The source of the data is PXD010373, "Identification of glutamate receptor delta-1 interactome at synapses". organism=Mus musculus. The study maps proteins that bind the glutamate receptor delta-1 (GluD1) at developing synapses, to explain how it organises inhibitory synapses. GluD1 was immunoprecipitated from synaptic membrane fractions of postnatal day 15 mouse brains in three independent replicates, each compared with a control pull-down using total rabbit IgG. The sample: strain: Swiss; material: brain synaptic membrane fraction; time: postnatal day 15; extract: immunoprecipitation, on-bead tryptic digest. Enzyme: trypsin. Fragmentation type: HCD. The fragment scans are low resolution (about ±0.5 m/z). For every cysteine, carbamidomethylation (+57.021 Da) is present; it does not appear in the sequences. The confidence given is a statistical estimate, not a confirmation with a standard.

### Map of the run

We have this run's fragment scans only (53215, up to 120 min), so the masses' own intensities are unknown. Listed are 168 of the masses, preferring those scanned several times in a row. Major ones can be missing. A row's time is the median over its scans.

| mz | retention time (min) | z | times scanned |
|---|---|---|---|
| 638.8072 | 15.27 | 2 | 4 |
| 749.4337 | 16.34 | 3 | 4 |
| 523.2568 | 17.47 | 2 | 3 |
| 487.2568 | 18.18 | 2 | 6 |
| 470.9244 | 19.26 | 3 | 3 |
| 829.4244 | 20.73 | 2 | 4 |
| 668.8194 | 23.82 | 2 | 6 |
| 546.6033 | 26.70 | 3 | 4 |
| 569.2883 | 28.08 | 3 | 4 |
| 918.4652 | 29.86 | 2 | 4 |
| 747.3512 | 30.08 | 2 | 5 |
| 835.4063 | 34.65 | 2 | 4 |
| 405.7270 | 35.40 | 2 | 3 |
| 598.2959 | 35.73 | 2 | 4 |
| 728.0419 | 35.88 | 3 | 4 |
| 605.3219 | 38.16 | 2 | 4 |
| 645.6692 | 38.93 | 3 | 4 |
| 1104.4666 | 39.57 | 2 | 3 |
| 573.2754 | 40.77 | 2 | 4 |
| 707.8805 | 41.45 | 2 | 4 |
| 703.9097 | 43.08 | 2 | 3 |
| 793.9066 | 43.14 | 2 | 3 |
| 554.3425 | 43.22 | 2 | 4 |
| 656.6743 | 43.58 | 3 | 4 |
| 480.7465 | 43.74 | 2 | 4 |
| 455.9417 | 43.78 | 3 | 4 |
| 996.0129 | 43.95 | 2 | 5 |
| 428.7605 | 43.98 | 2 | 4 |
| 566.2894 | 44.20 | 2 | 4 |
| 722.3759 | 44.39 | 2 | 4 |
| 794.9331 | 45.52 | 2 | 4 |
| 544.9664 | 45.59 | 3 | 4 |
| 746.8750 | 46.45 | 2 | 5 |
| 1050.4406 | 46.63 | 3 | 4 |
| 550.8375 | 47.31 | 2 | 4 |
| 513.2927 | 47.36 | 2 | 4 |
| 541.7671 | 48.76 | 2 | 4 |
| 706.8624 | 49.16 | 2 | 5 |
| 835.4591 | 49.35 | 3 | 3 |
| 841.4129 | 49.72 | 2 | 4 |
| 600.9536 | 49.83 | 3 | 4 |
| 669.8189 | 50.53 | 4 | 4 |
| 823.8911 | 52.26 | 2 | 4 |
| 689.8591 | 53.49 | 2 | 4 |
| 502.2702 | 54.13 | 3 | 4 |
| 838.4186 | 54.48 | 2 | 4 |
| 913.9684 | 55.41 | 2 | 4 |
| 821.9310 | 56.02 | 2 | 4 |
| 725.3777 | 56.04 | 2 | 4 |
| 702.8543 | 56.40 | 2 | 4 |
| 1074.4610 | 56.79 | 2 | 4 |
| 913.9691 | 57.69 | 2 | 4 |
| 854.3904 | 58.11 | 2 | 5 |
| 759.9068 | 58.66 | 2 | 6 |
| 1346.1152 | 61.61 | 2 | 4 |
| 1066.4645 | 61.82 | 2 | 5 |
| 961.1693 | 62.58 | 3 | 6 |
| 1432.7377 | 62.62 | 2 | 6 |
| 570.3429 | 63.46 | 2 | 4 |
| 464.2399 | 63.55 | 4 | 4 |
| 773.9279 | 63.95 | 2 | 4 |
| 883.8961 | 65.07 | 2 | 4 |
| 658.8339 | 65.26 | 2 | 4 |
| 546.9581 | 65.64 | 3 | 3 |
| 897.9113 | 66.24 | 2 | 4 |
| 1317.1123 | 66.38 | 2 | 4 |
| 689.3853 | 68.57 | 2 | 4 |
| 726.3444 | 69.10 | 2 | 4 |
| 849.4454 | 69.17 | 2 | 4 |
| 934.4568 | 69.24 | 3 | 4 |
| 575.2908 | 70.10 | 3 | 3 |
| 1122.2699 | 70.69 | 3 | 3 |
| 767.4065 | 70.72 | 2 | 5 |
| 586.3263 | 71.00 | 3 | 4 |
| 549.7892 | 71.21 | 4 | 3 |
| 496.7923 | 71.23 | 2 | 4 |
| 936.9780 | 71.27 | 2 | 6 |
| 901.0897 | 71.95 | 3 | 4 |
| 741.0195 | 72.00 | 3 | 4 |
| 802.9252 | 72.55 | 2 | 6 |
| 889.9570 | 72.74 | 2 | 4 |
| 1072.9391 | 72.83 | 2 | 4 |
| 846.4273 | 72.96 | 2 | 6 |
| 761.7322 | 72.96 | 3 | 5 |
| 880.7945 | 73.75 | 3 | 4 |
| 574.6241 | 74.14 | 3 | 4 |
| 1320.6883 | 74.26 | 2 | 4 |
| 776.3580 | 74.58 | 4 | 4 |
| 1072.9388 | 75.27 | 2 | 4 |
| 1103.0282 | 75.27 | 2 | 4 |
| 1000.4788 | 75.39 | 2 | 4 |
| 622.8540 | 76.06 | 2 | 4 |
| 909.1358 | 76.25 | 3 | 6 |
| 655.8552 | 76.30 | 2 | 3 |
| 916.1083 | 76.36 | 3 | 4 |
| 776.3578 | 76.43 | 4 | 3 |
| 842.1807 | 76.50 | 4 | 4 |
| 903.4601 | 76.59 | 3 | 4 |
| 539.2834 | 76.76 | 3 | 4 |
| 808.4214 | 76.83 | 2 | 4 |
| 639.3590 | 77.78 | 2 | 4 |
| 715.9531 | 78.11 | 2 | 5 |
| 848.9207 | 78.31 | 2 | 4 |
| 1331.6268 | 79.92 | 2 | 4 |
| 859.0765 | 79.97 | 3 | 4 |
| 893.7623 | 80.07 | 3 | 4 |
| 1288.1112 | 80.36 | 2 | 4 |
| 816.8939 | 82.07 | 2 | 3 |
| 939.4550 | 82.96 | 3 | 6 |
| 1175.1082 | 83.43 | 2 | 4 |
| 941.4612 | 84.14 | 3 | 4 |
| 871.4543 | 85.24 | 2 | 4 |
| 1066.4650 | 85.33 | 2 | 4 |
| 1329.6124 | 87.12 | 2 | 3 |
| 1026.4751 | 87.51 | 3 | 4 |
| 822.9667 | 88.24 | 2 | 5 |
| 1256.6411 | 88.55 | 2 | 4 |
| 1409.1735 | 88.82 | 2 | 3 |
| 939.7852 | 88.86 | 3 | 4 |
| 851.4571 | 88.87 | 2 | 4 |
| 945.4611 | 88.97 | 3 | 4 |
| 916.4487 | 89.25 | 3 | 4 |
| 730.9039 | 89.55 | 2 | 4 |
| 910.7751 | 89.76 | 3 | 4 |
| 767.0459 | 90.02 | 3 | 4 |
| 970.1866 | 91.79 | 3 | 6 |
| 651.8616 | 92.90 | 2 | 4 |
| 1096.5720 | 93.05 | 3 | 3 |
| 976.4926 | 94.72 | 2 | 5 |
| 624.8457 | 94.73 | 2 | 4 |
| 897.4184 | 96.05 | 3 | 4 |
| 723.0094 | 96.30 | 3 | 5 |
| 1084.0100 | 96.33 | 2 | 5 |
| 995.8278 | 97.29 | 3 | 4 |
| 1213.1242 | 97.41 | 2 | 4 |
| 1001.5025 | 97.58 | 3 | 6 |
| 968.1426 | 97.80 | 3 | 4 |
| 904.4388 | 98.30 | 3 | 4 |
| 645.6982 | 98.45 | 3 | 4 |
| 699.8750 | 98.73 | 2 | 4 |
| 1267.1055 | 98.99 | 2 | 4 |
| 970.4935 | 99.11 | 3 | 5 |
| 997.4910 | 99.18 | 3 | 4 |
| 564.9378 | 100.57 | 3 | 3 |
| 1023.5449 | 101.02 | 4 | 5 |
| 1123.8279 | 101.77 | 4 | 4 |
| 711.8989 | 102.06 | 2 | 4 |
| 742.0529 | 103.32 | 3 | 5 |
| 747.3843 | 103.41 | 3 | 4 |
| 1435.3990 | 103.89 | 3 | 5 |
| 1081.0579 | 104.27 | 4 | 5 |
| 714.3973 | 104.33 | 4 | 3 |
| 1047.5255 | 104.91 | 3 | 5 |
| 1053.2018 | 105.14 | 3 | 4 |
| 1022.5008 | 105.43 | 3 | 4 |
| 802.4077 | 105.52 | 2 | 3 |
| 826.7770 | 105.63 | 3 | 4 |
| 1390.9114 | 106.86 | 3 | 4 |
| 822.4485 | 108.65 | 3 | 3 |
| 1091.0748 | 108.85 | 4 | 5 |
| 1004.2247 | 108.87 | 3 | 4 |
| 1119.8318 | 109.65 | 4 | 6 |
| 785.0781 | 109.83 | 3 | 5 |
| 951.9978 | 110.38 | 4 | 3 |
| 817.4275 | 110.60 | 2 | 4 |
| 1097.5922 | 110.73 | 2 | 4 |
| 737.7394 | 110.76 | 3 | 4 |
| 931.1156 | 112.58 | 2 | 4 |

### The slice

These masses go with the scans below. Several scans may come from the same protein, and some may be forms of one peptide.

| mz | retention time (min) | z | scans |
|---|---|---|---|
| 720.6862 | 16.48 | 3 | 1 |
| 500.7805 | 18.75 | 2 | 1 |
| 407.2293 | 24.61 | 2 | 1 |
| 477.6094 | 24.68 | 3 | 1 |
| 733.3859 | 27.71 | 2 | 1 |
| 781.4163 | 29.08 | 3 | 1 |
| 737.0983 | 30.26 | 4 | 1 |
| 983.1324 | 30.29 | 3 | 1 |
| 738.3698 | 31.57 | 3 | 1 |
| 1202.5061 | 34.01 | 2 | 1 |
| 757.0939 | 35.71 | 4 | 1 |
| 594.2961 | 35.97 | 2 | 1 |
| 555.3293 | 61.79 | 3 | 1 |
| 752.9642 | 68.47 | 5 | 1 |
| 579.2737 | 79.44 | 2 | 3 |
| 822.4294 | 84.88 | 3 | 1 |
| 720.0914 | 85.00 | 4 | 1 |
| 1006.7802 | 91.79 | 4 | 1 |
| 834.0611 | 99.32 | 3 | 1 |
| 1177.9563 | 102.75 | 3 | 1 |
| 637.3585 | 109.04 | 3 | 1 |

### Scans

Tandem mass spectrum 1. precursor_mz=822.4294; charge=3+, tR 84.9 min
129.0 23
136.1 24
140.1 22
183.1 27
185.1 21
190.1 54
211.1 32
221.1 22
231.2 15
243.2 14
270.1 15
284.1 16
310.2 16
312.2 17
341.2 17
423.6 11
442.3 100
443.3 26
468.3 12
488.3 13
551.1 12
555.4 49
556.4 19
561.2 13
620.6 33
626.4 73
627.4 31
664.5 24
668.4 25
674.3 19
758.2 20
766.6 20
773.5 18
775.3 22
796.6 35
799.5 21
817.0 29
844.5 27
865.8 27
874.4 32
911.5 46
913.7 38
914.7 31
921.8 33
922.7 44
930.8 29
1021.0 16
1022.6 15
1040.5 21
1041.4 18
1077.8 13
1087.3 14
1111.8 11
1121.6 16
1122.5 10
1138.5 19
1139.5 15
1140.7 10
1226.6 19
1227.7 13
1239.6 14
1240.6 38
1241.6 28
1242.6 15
Ion assignments: y4 at 442.3, y5 +L at 555.4, y6 +A at 626.4, y9 +DGL at 911.5, y10 +E at 1040.5, y12 +GE at 1226.6, b2 +LE at 243.2, b8 at 874.4, b9 2+ +T at 488.3, b10 +Y at 1138.5, b11 +T at 1239.6, b11 2+ at 620.6, y10-H2O at 1022.6, b10-NH3 at 1121.6, y13 2+ or b6 at 664.5, y8 or y15 2+ at 796.6, immonium Y at 136.1, y4 M+1 at 443.3, y5 M+1 at 556.4, y6 M+1 at 627.4, y10 M+1 at 1041.4, b10-NH3 M+1 at 1122.5, b10 M+1 at 1139.5, y12 M+1 at 1227.7
Likeliest peptide: LELGHNPLTYTGEEDGLALPGLR
Estimated probability: 0.99

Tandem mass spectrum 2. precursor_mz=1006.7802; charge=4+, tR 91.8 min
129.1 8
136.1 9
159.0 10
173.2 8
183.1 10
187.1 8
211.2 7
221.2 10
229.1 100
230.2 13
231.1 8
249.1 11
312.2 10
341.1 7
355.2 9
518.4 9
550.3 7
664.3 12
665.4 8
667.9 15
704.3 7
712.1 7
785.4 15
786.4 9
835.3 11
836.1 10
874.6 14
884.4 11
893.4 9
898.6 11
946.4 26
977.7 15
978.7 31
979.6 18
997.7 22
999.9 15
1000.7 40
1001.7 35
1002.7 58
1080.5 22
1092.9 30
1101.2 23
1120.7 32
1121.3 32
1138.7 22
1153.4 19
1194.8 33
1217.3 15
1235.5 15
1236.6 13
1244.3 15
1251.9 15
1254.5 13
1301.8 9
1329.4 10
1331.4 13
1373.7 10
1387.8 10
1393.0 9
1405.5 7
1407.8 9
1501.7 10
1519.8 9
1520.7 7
Ion assignments: y9 at 898.6, y10 2+ +H at 518.4, y19 2+ at 1000.7, y21 2+ +AL at 1092.9, y24 2+ +DGL at 1235.5, y27 2+ +GEE at 1393.0, b5 at 550.3, b6 +N at 664.3, b8 +PL at 874.6, b10 +TY at 1138.7, b15 2+ at 835.3, b34 3+ at 1194.8, b13-H2O at 1407.8, b21-H2O 2+ at 1080.5, y32 3+ or b10-H2O at 1120.7, immonium Y at 136.1
Likeliest peptide: LELGHNPLTYTGEEDGLALPGLRELALDHGSLQALGPR selected as M+1
Estimated probability: 0.90

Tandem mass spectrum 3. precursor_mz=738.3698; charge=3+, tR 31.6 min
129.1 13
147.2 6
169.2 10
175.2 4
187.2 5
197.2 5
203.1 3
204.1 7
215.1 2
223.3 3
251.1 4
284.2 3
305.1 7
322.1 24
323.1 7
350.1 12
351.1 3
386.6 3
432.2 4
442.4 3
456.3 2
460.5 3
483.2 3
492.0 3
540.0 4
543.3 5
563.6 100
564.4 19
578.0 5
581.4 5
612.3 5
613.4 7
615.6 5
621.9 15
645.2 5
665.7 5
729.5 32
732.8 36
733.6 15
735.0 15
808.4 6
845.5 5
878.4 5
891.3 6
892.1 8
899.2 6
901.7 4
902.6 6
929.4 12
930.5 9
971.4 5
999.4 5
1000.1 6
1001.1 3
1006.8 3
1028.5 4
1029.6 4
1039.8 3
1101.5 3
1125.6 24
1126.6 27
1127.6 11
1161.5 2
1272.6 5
Ion assignments: y1 +R at 175.2, y4 +LGS at 432.2, y9 at 971.4, b11 2+ at 621.9, y11-H2O at 1125.6, y11-NH3 at 1126.6, a1 at 129.1, parent-H2O 3+ at 732.8
Likeliest peptide: RREEEALVSGDAQPQDLGSR
Estimated probability: 0.65
Could also be: other 0.35

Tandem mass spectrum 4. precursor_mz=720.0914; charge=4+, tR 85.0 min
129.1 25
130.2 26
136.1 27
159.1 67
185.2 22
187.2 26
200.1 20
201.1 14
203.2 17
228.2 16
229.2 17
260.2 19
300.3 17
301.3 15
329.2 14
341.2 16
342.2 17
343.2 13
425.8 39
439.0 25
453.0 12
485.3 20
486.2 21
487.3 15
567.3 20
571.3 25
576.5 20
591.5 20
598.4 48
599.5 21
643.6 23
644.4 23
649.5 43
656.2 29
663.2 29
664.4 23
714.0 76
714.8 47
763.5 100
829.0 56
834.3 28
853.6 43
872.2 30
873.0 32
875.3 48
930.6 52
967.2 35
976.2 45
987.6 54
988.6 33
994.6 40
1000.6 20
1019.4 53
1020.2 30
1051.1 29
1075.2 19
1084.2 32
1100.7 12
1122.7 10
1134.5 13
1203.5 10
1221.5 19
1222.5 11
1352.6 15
Ion assignments: y11 2+ at 649.5, y12 2+ +E at 714.0, y13 2+ +V at 763.5, y14 2+ +M at 829.0, y17 2+ +DDS at 987.6, b2 +SV at 187.2, b5 +RLD at 571.3, b7 2+ +FW at 453.0, b9 +DD at 1134.5, b10 +S at 1221.5, b11 +M at 1352.6, y1-H2O at 129.1, y1-NH3 at 130.2, y2-H2O at 228.2, y3-H2O at 342.2, y15 2+ or b22-H2O 3+ at 872.2, y9 or b8 at 1019.4, b10-H2O or b20 2+ at 1203.5, immonium W at 159.1, b10 M+1 at 1222.5
Likeliest peptide: SVRLDFWDDSMVEFMTHHGNLNVK
Estimated probability: 0.99

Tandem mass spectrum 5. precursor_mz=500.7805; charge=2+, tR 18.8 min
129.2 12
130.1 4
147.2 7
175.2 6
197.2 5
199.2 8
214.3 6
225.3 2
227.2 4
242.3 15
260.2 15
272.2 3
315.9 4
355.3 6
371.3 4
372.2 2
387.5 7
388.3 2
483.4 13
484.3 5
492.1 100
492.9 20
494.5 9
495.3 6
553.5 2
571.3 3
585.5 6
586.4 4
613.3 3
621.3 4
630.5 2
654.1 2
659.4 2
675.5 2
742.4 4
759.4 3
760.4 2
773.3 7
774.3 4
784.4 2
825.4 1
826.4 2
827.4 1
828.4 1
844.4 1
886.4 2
Ion assignments: y1 +R at 175.2, y5 2+ at 315.9, y6 +E at 759.4, b2 +QI at 242.3, b5 +EEL at 613.3, b7 +RG at 826.4, b2-NH3 at 225.3, a5 at 585.5, b4-NH3 or y4-H2O at 483.4, parent-H2O 2+ at 492.1, y6 M+1 at 760.4
Likeliest peptide: QIEELRGR
Estimated probability: 0.90

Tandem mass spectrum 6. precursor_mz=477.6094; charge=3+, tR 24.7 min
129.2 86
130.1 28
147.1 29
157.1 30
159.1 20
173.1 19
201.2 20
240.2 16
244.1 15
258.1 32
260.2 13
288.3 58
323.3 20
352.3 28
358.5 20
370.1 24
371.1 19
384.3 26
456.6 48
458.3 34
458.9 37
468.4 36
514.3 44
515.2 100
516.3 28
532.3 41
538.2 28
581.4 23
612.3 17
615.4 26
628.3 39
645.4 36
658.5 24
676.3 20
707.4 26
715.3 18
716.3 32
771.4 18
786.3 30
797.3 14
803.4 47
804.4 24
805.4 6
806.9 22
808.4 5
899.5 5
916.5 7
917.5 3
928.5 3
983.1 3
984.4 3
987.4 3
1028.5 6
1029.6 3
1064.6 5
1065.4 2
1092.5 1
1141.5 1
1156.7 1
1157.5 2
Ion assignments: y1 +K at 147.1, y4 +EKQ at 532.3, y5 +I at 645.4, y5 2+ at 323.3, y6 +A at 716.3, y7 +S at 803.4, y8 +I at 916.5, y8 2+ at 458.9, b4 at 384.3, b5 +M at 515.2, b6 +I at 628.3, b7 +S at 715.3, b8 +A at 786.3, b9 +I at 899.5, b10 +E at 1028.5, b11 +K at 1156.7, y1-H2O at 129.2, b5 2+ or y2-NH3 at 258.1, b7 2+ or y6 2+ at 358.5, y4-H2O or b10 2+ at 514.3, b5 M+1 at 516.3, y7 M+1 at 804.4, y8 M+1 at 917.5
Likeliest peptide: GRAVMISAIEKQK
Estimated probability: 0.99

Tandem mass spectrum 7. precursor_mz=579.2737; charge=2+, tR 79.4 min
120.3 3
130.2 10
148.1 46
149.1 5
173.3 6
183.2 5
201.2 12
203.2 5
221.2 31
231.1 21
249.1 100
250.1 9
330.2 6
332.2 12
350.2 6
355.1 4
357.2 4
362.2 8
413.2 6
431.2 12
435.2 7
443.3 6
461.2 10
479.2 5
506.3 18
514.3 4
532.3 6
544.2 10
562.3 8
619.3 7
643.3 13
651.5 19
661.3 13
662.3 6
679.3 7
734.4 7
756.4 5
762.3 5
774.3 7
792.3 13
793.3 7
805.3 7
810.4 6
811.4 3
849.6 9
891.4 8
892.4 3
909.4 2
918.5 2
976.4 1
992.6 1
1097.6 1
Ion assignments: y2 +ET at 249.1, y4 +HQ at 514.3, y5 +M[+15.9949] at 661.3, b3 +LHV at 350.2, b7 at 909.4, y2-H2O at 231.1, y5-H2O at 643.3, b3-H2O at 332.2, b4-H2O at 479.2, b7-H2O at 891.4, y5 M+1 at 662.3
Likeliest peptide: LHVFM[+15.9949]HQET
Estimated probability: 0.95

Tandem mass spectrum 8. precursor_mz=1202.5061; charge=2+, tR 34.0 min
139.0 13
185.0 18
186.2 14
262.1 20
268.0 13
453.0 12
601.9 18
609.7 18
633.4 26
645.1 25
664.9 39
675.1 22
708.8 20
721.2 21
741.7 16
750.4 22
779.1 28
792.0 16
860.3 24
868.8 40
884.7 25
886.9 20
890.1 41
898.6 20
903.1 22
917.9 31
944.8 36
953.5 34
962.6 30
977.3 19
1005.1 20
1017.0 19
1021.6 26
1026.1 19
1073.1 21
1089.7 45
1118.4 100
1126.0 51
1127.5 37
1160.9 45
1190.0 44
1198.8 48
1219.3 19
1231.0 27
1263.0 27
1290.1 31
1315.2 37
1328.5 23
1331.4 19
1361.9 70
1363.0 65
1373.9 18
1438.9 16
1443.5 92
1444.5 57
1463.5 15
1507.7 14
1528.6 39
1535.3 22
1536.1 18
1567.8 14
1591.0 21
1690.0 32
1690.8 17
Ion assignments: none made
Likeliest peptide: unassigned

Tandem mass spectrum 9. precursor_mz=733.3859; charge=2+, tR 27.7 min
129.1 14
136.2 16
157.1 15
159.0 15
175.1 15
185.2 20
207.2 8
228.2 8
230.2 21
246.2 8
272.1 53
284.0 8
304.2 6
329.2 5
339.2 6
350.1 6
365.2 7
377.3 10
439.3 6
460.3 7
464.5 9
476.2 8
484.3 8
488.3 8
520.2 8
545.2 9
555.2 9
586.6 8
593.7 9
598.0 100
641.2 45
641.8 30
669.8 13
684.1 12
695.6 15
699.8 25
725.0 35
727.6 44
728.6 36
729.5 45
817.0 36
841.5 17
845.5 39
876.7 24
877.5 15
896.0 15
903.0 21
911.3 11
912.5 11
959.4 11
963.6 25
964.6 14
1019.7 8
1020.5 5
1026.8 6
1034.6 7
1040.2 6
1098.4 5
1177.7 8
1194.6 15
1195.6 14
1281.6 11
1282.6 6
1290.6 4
Ion assignments: y3 +TEK at 377.3, y4 +V at 476.2, y8 at 911.3, y11 +PGE at 1194.6, y11 2+ at 598.0, y12 +S at 1281.6, y12 2+ at 641.2, b2 +LA at 185.2, b3 +S at 272.1, b6 +PGE at 555.2, y1-H2O at 129.1, y11-NH3 at 1177.7, a2 at 157.1, y11 M+1 at 1195.6, y12 M+1 at 1282.6
Likeliest peptide: LASPGEGLHQVTEK
Estimated probability: 0.99

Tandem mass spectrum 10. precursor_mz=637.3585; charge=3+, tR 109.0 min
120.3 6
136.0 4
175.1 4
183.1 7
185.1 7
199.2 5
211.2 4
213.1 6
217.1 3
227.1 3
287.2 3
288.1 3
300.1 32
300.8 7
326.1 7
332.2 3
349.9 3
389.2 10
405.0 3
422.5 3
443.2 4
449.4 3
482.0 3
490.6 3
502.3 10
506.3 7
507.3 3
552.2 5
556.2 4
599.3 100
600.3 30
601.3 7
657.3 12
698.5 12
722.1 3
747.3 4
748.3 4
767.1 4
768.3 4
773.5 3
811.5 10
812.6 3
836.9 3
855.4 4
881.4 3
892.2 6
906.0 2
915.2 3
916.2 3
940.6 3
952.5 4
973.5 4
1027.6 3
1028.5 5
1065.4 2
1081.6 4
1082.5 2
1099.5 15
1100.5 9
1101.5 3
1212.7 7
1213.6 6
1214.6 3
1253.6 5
Ion assignments: y1 +R at 175.1, y3 +IT at 389.2, y4 +L at 502.3, y5 +P at 599.3, y5 2+ at 300.1, y6 +V at 698.5, y7 +L at 811.5, y8 +E at 940.6, y9 +S at 1027.6, y11 +PE at 1253.6, b2 +LA at 185.1, b3 +F at 332.2, b6 +PDL at 657.3, b10 at 1099.5, b11 +L at 1212.7, b9-H2O at 952.5, y5 M+1 at 600.3, y7 M+1 at 812.6, b10 M+1 at 1100.5, b11 M+1 at 1213.6
Likeliest peptide: LAFPDLPESELVPLITR
Estimated probability: 0.99

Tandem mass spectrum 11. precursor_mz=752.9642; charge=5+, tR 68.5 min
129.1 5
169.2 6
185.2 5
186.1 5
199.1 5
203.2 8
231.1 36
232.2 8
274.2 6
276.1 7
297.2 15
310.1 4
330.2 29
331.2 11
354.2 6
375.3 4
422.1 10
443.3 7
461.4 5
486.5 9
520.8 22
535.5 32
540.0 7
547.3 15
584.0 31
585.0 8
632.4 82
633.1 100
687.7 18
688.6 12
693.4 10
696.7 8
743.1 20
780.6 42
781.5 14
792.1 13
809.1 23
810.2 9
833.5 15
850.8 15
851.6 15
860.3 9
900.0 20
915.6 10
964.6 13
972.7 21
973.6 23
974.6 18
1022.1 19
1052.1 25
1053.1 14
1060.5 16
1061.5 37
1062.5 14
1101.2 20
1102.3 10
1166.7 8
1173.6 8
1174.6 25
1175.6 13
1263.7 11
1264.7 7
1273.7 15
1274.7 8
Ion assignments: y13 2+ at 693.4, y17 2+ at 915.6, y19 2+ +GG at 972.7, y21 3+ +SG at 696.7, y22 2+ +I at 1101.2, y23 2+ +F at 1174.6, y29 3+ at 973.6, b9 2+ at 535.5, b14 2+ at 780.6, b20 3+ at 687.7, b3-NH3 at 297.2
Likeliest peptide: QQGDHYILNGSKAFISGGGESDIYVVMCRTGGSGAK selected as M+1
Estimated probability: 0.50
Could also be: other 0.50

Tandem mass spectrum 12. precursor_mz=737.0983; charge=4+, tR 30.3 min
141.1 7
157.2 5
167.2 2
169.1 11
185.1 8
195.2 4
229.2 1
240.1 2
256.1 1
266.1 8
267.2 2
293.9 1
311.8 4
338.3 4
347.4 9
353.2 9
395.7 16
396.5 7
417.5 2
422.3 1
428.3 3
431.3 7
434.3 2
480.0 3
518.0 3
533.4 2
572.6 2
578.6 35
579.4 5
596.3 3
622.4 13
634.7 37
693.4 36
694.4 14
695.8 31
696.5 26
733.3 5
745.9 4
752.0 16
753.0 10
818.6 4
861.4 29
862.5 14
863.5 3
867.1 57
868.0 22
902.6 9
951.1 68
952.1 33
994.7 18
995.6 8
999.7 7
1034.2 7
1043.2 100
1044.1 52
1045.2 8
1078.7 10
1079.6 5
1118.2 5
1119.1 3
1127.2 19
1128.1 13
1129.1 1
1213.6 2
Ion assignments: y14 2+ at 818.6, y15 2+ +P at 867.1, y15 3+ at 578.6, y16 2+ +A at 902.6, y17 2+ +P at 951.1, y17 3+ at 634.7, y18 2+ +S at 994.7, y19 2+ +P at 1043.2, y19 3+ at 695.8, y20 2+ +A at 1078.7, y21 2+ +P at 1127.2, y21 3+ at 752.0, b2 +GH at 195.2, b3 +A at 266.1, b7 at 622.4, b7 2+ at 311.8, b8 +A at 693.4, b8 2+ at 347.4, b9 2+ +P at 395.7, b10 +A at 861.4, b10 2+ at 431.3, b11 2+ +P at 480.0, b14 +SPA at 1213.6, y1-H2O at 157.2, y19-H2O 2+ at 1034.2, y21-H2O 2+ at 1118.2, b8 M+1 at 694.4, b10 M+1 at 862.5
Likeliest peptide: GHAPSTAAPAPSPAPMSSSVQSDEERQPR
Estimated probability: 0.99

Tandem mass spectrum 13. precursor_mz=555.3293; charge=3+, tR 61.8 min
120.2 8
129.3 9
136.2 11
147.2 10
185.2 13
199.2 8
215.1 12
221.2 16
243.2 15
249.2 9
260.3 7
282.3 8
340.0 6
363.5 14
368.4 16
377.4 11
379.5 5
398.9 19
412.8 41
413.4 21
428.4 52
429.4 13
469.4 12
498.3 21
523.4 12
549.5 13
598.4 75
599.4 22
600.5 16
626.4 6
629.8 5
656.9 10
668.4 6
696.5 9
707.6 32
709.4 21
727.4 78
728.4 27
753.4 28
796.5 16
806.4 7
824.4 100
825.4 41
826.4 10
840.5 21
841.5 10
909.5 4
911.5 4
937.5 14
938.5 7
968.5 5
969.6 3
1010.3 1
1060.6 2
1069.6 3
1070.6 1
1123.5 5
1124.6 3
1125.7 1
Ion assignments: y1 +K at 147.2, y2 +L at 260.3, y4 +PA at 428.4, y6 +GL at 598.4, y7 +E at 727.4, y8 +L at 840.5, y9 +A at 911.5, y10 +G at 968.5, y11 +T at 1069.6, b4 at 498.3, b6 +PT at 696.5, b7 +G at 753.4, b7 2+ at 377.4, b8 +A at 824.4, b8 2+ at 412.8, b9 +L at 937.5, b9 2+ at 469.4, b11 +EG at 1123.5, y2-NH3 at 243.2, y5-H2O at 523.4, y7-H2O at 709.4, b8-H2O at 806.4, a6 at 668.4, parent-H2O 3+ at 549.5, y4 M+1 at 429.4, y6 M+1 at 599.4, y7 M+1 at 728.4, b8 M+1 at 825.4, y8 M+1 at 841.5, b9 M+1 at 938.5, y10 M+1 at 969.6, y11 M+1 at 1070.6, b11 M+1 at 1124.6
Likeliest peptide: LREVPTGALEGLPALK
Estimated probability: 0.99

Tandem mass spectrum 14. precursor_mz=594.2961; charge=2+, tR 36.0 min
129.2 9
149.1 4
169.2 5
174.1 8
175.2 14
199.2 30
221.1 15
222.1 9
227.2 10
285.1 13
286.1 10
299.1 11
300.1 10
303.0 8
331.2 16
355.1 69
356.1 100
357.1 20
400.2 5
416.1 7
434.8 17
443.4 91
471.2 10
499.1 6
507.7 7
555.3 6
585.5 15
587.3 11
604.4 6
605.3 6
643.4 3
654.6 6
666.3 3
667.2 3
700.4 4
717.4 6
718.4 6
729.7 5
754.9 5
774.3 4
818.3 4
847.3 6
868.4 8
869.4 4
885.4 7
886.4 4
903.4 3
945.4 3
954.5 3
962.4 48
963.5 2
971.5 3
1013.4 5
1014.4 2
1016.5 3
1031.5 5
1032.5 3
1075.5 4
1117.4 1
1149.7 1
Ion assignments: y1 +R at 175.2, y2 +R at 331.2, y5 +GSE at 604.4, y6 +L at 717.4, y8 +PA at 885.4, y8 2+ at 443.4, b1 +[+42.0106]-M at 174.1, b3 +EP at 400.2, b4 +A at 471.2, b9 at 1013.4, y5-NH3 at 587.3, y8-NH3 at 868.4, b2-H2O at 285.1, y5 2+ or b2 at 303.0, parent-H2O 2+ at 585.5, y8-NH3 M+1 at 869.4, y8 M+1 at 886.4, b9 M+1 at 1014.4
Likeliest peptide: [+42.0106]-MEPALGSERR
Estimated probability: 0.99

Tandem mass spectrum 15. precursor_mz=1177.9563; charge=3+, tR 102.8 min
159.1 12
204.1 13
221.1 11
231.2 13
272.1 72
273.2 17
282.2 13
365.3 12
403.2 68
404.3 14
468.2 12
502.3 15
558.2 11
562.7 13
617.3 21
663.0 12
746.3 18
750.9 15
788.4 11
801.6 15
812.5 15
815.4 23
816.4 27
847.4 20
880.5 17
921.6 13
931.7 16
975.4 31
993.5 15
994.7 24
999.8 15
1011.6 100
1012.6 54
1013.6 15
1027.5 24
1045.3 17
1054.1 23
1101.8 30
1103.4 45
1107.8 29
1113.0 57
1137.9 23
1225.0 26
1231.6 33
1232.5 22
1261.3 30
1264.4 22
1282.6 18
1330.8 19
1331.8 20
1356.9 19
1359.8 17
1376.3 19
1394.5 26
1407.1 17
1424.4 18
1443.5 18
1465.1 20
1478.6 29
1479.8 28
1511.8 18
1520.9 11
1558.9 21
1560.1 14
Ion assignments: y2 +PR at 272.1, y3 +M at 403.2, y4 +V at 502.3, y5 +D at 617.3, y6 +E at 746.3, y7 +T at 847.4, y8 +Q at 975.4, y9 +Q at 1103.4, y10 +Q at 1231.6, y11 +V at 1330.8, y18 2+ at 1027.5, y23 2+ at 1261.3, b7 at 815.4, b9 +PV at 1011.6, b12 +PSS at 1282.6, b14 +PV at 1478.6, b15 2+ +P at 788.4, b17 2+ +IA at 880.5, b20 2+ +TID at 1045.3, b21 2+ +L at 1101.8, b9-H2O at 993.5, y3 M+1 at 404.3, b9 M+1 at 1012.6, y10 M+1 at 1232.5, y11 M+1 at 1331.8, b14 M+1 at 1479.8
Likeliest peptide: TMLAERIPVPSSPVPIATIDLVQQQTEDVMPR
Estimated probability: 0.99

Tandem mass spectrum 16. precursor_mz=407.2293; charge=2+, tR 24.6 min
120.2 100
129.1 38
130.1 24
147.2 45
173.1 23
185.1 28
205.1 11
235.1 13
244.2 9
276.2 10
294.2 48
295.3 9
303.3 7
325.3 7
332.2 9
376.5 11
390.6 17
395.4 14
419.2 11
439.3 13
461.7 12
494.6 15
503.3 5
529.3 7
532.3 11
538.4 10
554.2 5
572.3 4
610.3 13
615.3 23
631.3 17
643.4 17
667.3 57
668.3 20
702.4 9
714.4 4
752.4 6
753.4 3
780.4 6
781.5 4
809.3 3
Ion assignments: none made
Likeliest peptide: unassigned

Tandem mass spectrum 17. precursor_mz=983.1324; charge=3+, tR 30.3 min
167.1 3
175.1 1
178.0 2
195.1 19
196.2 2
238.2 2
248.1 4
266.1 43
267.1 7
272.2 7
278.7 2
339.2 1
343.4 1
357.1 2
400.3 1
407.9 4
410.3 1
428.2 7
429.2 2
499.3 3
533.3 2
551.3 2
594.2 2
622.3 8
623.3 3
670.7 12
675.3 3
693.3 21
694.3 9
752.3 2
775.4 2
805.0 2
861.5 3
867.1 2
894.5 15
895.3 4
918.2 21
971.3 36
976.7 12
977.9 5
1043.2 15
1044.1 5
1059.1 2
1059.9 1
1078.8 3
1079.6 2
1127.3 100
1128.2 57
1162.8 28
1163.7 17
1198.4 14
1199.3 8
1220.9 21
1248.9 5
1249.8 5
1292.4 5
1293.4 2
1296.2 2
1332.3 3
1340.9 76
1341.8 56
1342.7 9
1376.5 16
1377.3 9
Ion assignments: y1 +R at 175.1, y2 +P at 272.2, y3 +Q at 400.3, y4 2+ +R at 278.7, y6 2+ +EE at 407.9, y19 2+ at 1043.2, y20 2+ +A at 1078.8, y21 2+ +P at 1127.3, y22 2+ +A at 1162.8, y23 2+ +A at 1198.4, y24 2+ +T at 1248.9, y26 2+ +PS at 1340.9, y27 2+ +A at 1376.5, y27 3+ at 918.2, b2 +GH at 195.1, b3 +A at 266.1, b6 +PST at 551.3, b7 +A at 622.3, b8 +A at 693.3, b10 +PA at 861.5, b3-H2O at 248.1, b8-H2O at 675.3, a2 at 167.1, a3 at 238.2, parent-H2O 3+ at 976.7, b7 M+1 at 623.3, b8 M+1 at 694.3
Likeliest peptide: GHAPSTAAPAPSPAPMSSSVQSDEERQPR selected as M+2
Estimated probability: 0.95

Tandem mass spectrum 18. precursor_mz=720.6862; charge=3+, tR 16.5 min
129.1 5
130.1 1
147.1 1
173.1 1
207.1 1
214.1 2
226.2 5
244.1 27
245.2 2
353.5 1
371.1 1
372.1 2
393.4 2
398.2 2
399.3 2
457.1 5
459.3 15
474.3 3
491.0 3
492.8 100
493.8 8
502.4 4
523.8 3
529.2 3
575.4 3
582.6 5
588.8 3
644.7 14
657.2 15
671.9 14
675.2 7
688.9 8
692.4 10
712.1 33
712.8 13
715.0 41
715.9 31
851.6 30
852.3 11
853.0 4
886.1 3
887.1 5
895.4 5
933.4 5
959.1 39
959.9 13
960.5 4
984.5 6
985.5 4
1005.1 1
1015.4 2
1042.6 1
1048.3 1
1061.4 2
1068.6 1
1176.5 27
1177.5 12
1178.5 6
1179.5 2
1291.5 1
Ion assignments: y2 +PK at 244.1, y3 +K at 372.1, y4 +S at 459.3, y11 at 1176.5, y11 2+ at 588.8, b2 +GR at 214.1, b4 +QD at 457.1, b9 at 984.5, b9 2+ at 492.8, b16 2+ at 851.6, b18 2+ +SK at 959.1, b19 3+ +P at 671.9, y1-H2O at 129.1, y2-H2O at 226.2, y10-H2O at 1061.4, b17-H2O 2+ at 886.1, y16 2+ or b8-NH3 at 852.3, parent-H2O 3+ at 715.0, b9 M+1 at 985.5, y11 M+1 at 1177.5
Likeliest peptide: GRQDAGRQDPGSYTPDSKPK
Estimated probability: 0.90

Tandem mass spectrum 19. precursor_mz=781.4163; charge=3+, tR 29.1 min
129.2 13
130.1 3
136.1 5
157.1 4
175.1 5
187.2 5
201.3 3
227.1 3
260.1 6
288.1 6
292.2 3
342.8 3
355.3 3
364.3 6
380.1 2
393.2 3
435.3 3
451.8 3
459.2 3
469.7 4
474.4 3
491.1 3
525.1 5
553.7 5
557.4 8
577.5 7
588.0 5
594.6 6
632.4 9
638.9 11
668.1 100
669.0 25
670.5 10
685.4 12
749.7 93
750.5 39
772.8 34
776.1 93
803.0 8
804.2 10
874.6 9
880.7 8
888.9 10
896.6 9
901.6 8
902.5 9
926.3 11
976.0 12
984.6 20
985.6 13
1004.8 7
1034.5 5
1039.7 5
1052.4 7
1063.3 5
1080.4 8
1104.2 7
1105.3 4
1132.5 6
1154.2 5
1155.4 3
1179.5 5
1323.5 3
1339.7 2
Ion assignments: y1 +R at 175.1, y2 +L at 288.1, y3 2+ +L at 201.3, y4 +R at 557.4, y5 +L at 670.5, y6 2+ +G at 364.3, y15 2+ at 804.2, b5 at 459.2, b14 2+ at 750.5, b20 3+ at 685.4
Likeliest peptide: ALCGGDCATVLREPGGGLRLLR selected as M+1
Estimated probability: 0.90

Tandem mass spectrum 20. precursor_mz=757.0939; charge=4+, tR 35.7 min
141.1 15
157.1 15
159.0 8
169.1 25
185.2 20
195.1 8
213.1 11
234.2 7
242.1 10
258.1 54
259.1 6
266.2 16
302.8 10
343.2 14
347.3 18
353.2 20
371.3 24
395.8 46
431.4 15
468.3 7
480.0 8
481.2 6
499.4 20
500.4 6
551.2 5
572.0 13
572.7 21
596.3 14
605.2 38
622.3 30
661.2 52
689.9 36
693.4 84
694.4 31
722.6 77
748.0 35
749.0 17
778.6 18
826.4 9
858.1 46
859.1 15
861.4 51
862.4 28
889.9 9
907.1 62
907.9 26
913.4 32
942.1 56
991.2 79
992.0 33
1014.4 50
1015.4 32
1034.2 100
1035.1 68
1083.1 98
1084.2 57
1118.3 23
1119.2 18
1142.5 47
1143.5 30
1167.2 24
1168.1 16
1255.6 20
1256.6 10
Ion assignments: y5 2+ at 343.2, y15 2+ at 907.1, y15 3+ at 605.2, y17 2+ +PA at 991.2, y17 3+ at 661.2, y19 2+ +PS at 1083.1, y19 3+ at 722.6, y21 2+ +PA at 1167.2, y21 3+ at 778.6, b2 +GH at 195.1, b3 +A at 266.2, b6 +PST at 551.2, b7 +A at 622.3, b8 +A at 693.4, b8 2+ at 347.3, b9 2+ +P at 395.8, b10 +A at 861.4, b10 2+ at 431.4, b11 2+ +P at 480.0, b13 +SP at 1142.5, b13 2+ at 572.0, y1-H2O at 157.1, y14 3+ or y9 2+ at 572.7, y15-H3PO4 2+ or y14 2+ at 858.1, y19-H3PO4 2+ or y18 2+ at 1034.2, y21-H3PO4 2+ or y20 2+ at 1118.3, b8 M+1 at 694.4, b10 M+1 at 862.4, b13 M+1 at 1143.5
Likeliest peptide: GHAPSTAAPAPSPAPMSS[+79.9663]SVQSDEERQPR
Estimated probability: 0.50
Could also be: GHAPSTAAPAPSPAPMSSS[+79.9663]VQSDEERQPR 0.30; GHAPSTAAPAPSPAPMS[+79.9663]SSVQSDEERQPR 0.10; GHAPSTAAPAPSPAPMSSSVQS[+79.9663]DEERQPR 0.05
The site of the modification is ambiguous.

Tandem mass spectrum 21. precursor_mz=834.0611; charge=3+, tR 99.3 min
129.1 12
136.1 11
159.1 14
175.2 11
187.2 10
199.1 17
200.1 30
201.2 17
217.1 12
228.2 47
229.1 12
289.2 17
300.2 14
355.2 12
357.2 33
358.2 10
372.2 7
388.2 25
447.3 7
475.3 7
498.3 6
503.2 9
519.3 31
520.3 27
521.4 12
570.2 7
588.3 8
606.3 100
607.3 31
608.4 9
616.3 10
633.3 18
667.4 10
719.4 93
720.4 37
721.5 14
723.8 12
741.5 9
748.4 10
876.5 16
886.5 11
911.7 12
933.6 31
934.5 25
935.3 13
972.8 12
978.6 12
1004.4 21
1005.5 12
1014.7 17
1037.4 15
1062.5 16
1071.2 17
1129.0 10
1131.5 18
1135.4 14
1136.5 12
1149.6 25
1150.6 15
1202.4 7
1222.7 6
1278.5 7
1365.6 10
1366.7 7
Ion assignments: y1 +R at 175.2, y2 +N at 289.2, y3 +V at 388.2, y4 +M at 519.3, y5 +S at 606.3, y6 +I at 719.4, y8 +TL at 933.6, y9 +E at 1062.5, y10 +S at 1149.6, y11 +E at 1278.5, y12 +S at 1365.6, b2 +NL at 228.2, b3 +E at 357.2, b5 +YL at 633.3, b6 +D at 748.4, b7 +Q at 876.5, b8 +Q at 1004.4, b9 +M at 1135.4, b10 +S at 1222.7, y5-H2O at 588.3, b4-NH3 at 503.2, b5-NH3 at 616.3, b11-H2O 2+ at 667.4, a2 at 200.1, immonium Y at 136.1, b3 M+1 at 358.2, y5 M+1 at 607.3, y6 M+1 at 720.4, b8 M+1 at 1005.5, b9 M+1 at 1136.5, y10 M+1 at 1150.6, y12 M+1 at 1366.7
Likeliest peptide: NLEYLDQQMSESETLISMVNR
Estimated probability: 0.99

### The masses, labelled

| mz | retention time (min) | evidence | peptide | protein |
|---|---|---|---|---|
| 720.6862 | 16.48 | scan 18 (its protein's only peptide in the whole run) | GRQDAGRQDPGSYTPDSKPK | Mlc1 (rests on one peptide) |
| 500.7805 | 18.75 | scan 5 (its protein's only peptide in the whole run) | QIEELRGR | Tmem109 (rests on one peptide) |
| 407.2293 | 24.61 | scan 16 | unknown | - |
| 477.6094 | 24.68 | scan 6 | GRAVMISAIEKQK | Sf3b3 |
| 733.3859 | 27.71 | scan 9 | LASPGEGLHQVTEK | Hivep2 |
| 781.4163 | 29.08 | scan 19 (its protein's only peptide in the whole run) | ALCGGDCATVLREPGGGLRLLR selected as M+1 | Fam98c (rests on one peptide) |
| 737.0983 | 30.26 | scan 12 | GHAPSTAAPAPSPAPMSSSVQSDEERQPR | Tmem163 |
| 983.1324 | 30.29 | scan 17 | GHAPSTAAPAPSPAPMSSSVQSDEERQPR selected as M+2 | Tmem163 |
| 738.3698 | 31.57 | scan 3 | RREEEALVSGDAQPQDLGSR (uncertain) | Cbx4, if the peptide is right |
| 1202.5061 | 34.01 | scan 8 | unknown | - |
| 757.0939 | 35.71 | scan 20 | GHAPSTAAPAPSPAPMSS[+79.9663]SVQSDEERQPR (site uncertain) | Tmem163 |
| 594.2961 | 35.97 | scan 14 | [+42.0106]-MEPALGSERR | Tmem163 |
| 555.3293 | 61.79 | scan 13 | LREVPTGALEGLPALK | Chadl |
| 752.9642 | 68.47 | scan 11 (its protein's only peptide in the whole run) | QQGDHYILNGSKAFISGGGESDIYVVMCRTGGSGAK selected as M+1 (uncertain) | Acad8, if the peptide is right (rests on one peptide) |
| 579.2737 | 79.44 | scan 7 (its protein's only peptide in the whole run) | LHVFM[+15.9949]HQET | Wdr76 (rests on one peptide) |
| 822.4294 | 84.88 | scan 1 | LELGHNPLTYTGEEDGLALPGLR | Chadl |
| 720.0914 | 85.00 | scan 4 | SVRLDFWDDSMVEFMTHHGNLNVK | Adap2 |
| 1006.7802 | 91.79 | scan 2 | LELGHNPLTYTGEEDGLALPGLRELALDHGSLQALGPR selected as M+1 | Chadl |
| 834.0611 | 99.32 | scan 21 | NLEYLDQQMSESETLISMVNR | Plekha6 |
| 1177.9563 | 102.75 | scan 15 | TMLAERIPVPSSPVPIATIDLVQQQTEDVMPR | Mfsd6 |
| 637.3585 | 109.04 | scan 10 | LAFPDLPESELVPLITR | Adap2 |

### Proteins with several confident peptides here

- Scans 1, 2 and 13: 3 peptides of Chondroadherin-like protein (Chadl, E9Q7T7). These scans cover residues 234-271 and 580-595 of its 748 residues.
- Scans 4 and 10: 2 peptides of Arf-GAP with dual PH domain-containing protein 2 (Adap2, Q8R2V5). These scans cover residues 63-86 and 238-254 of its 381 residues.
- Scans 12, 14, 17 and 20: 2 peptides of Transmembrane protein 163 (Tmem163, Q8C996). These scans cover residues 1-10 and 24-52 of its 288 residues.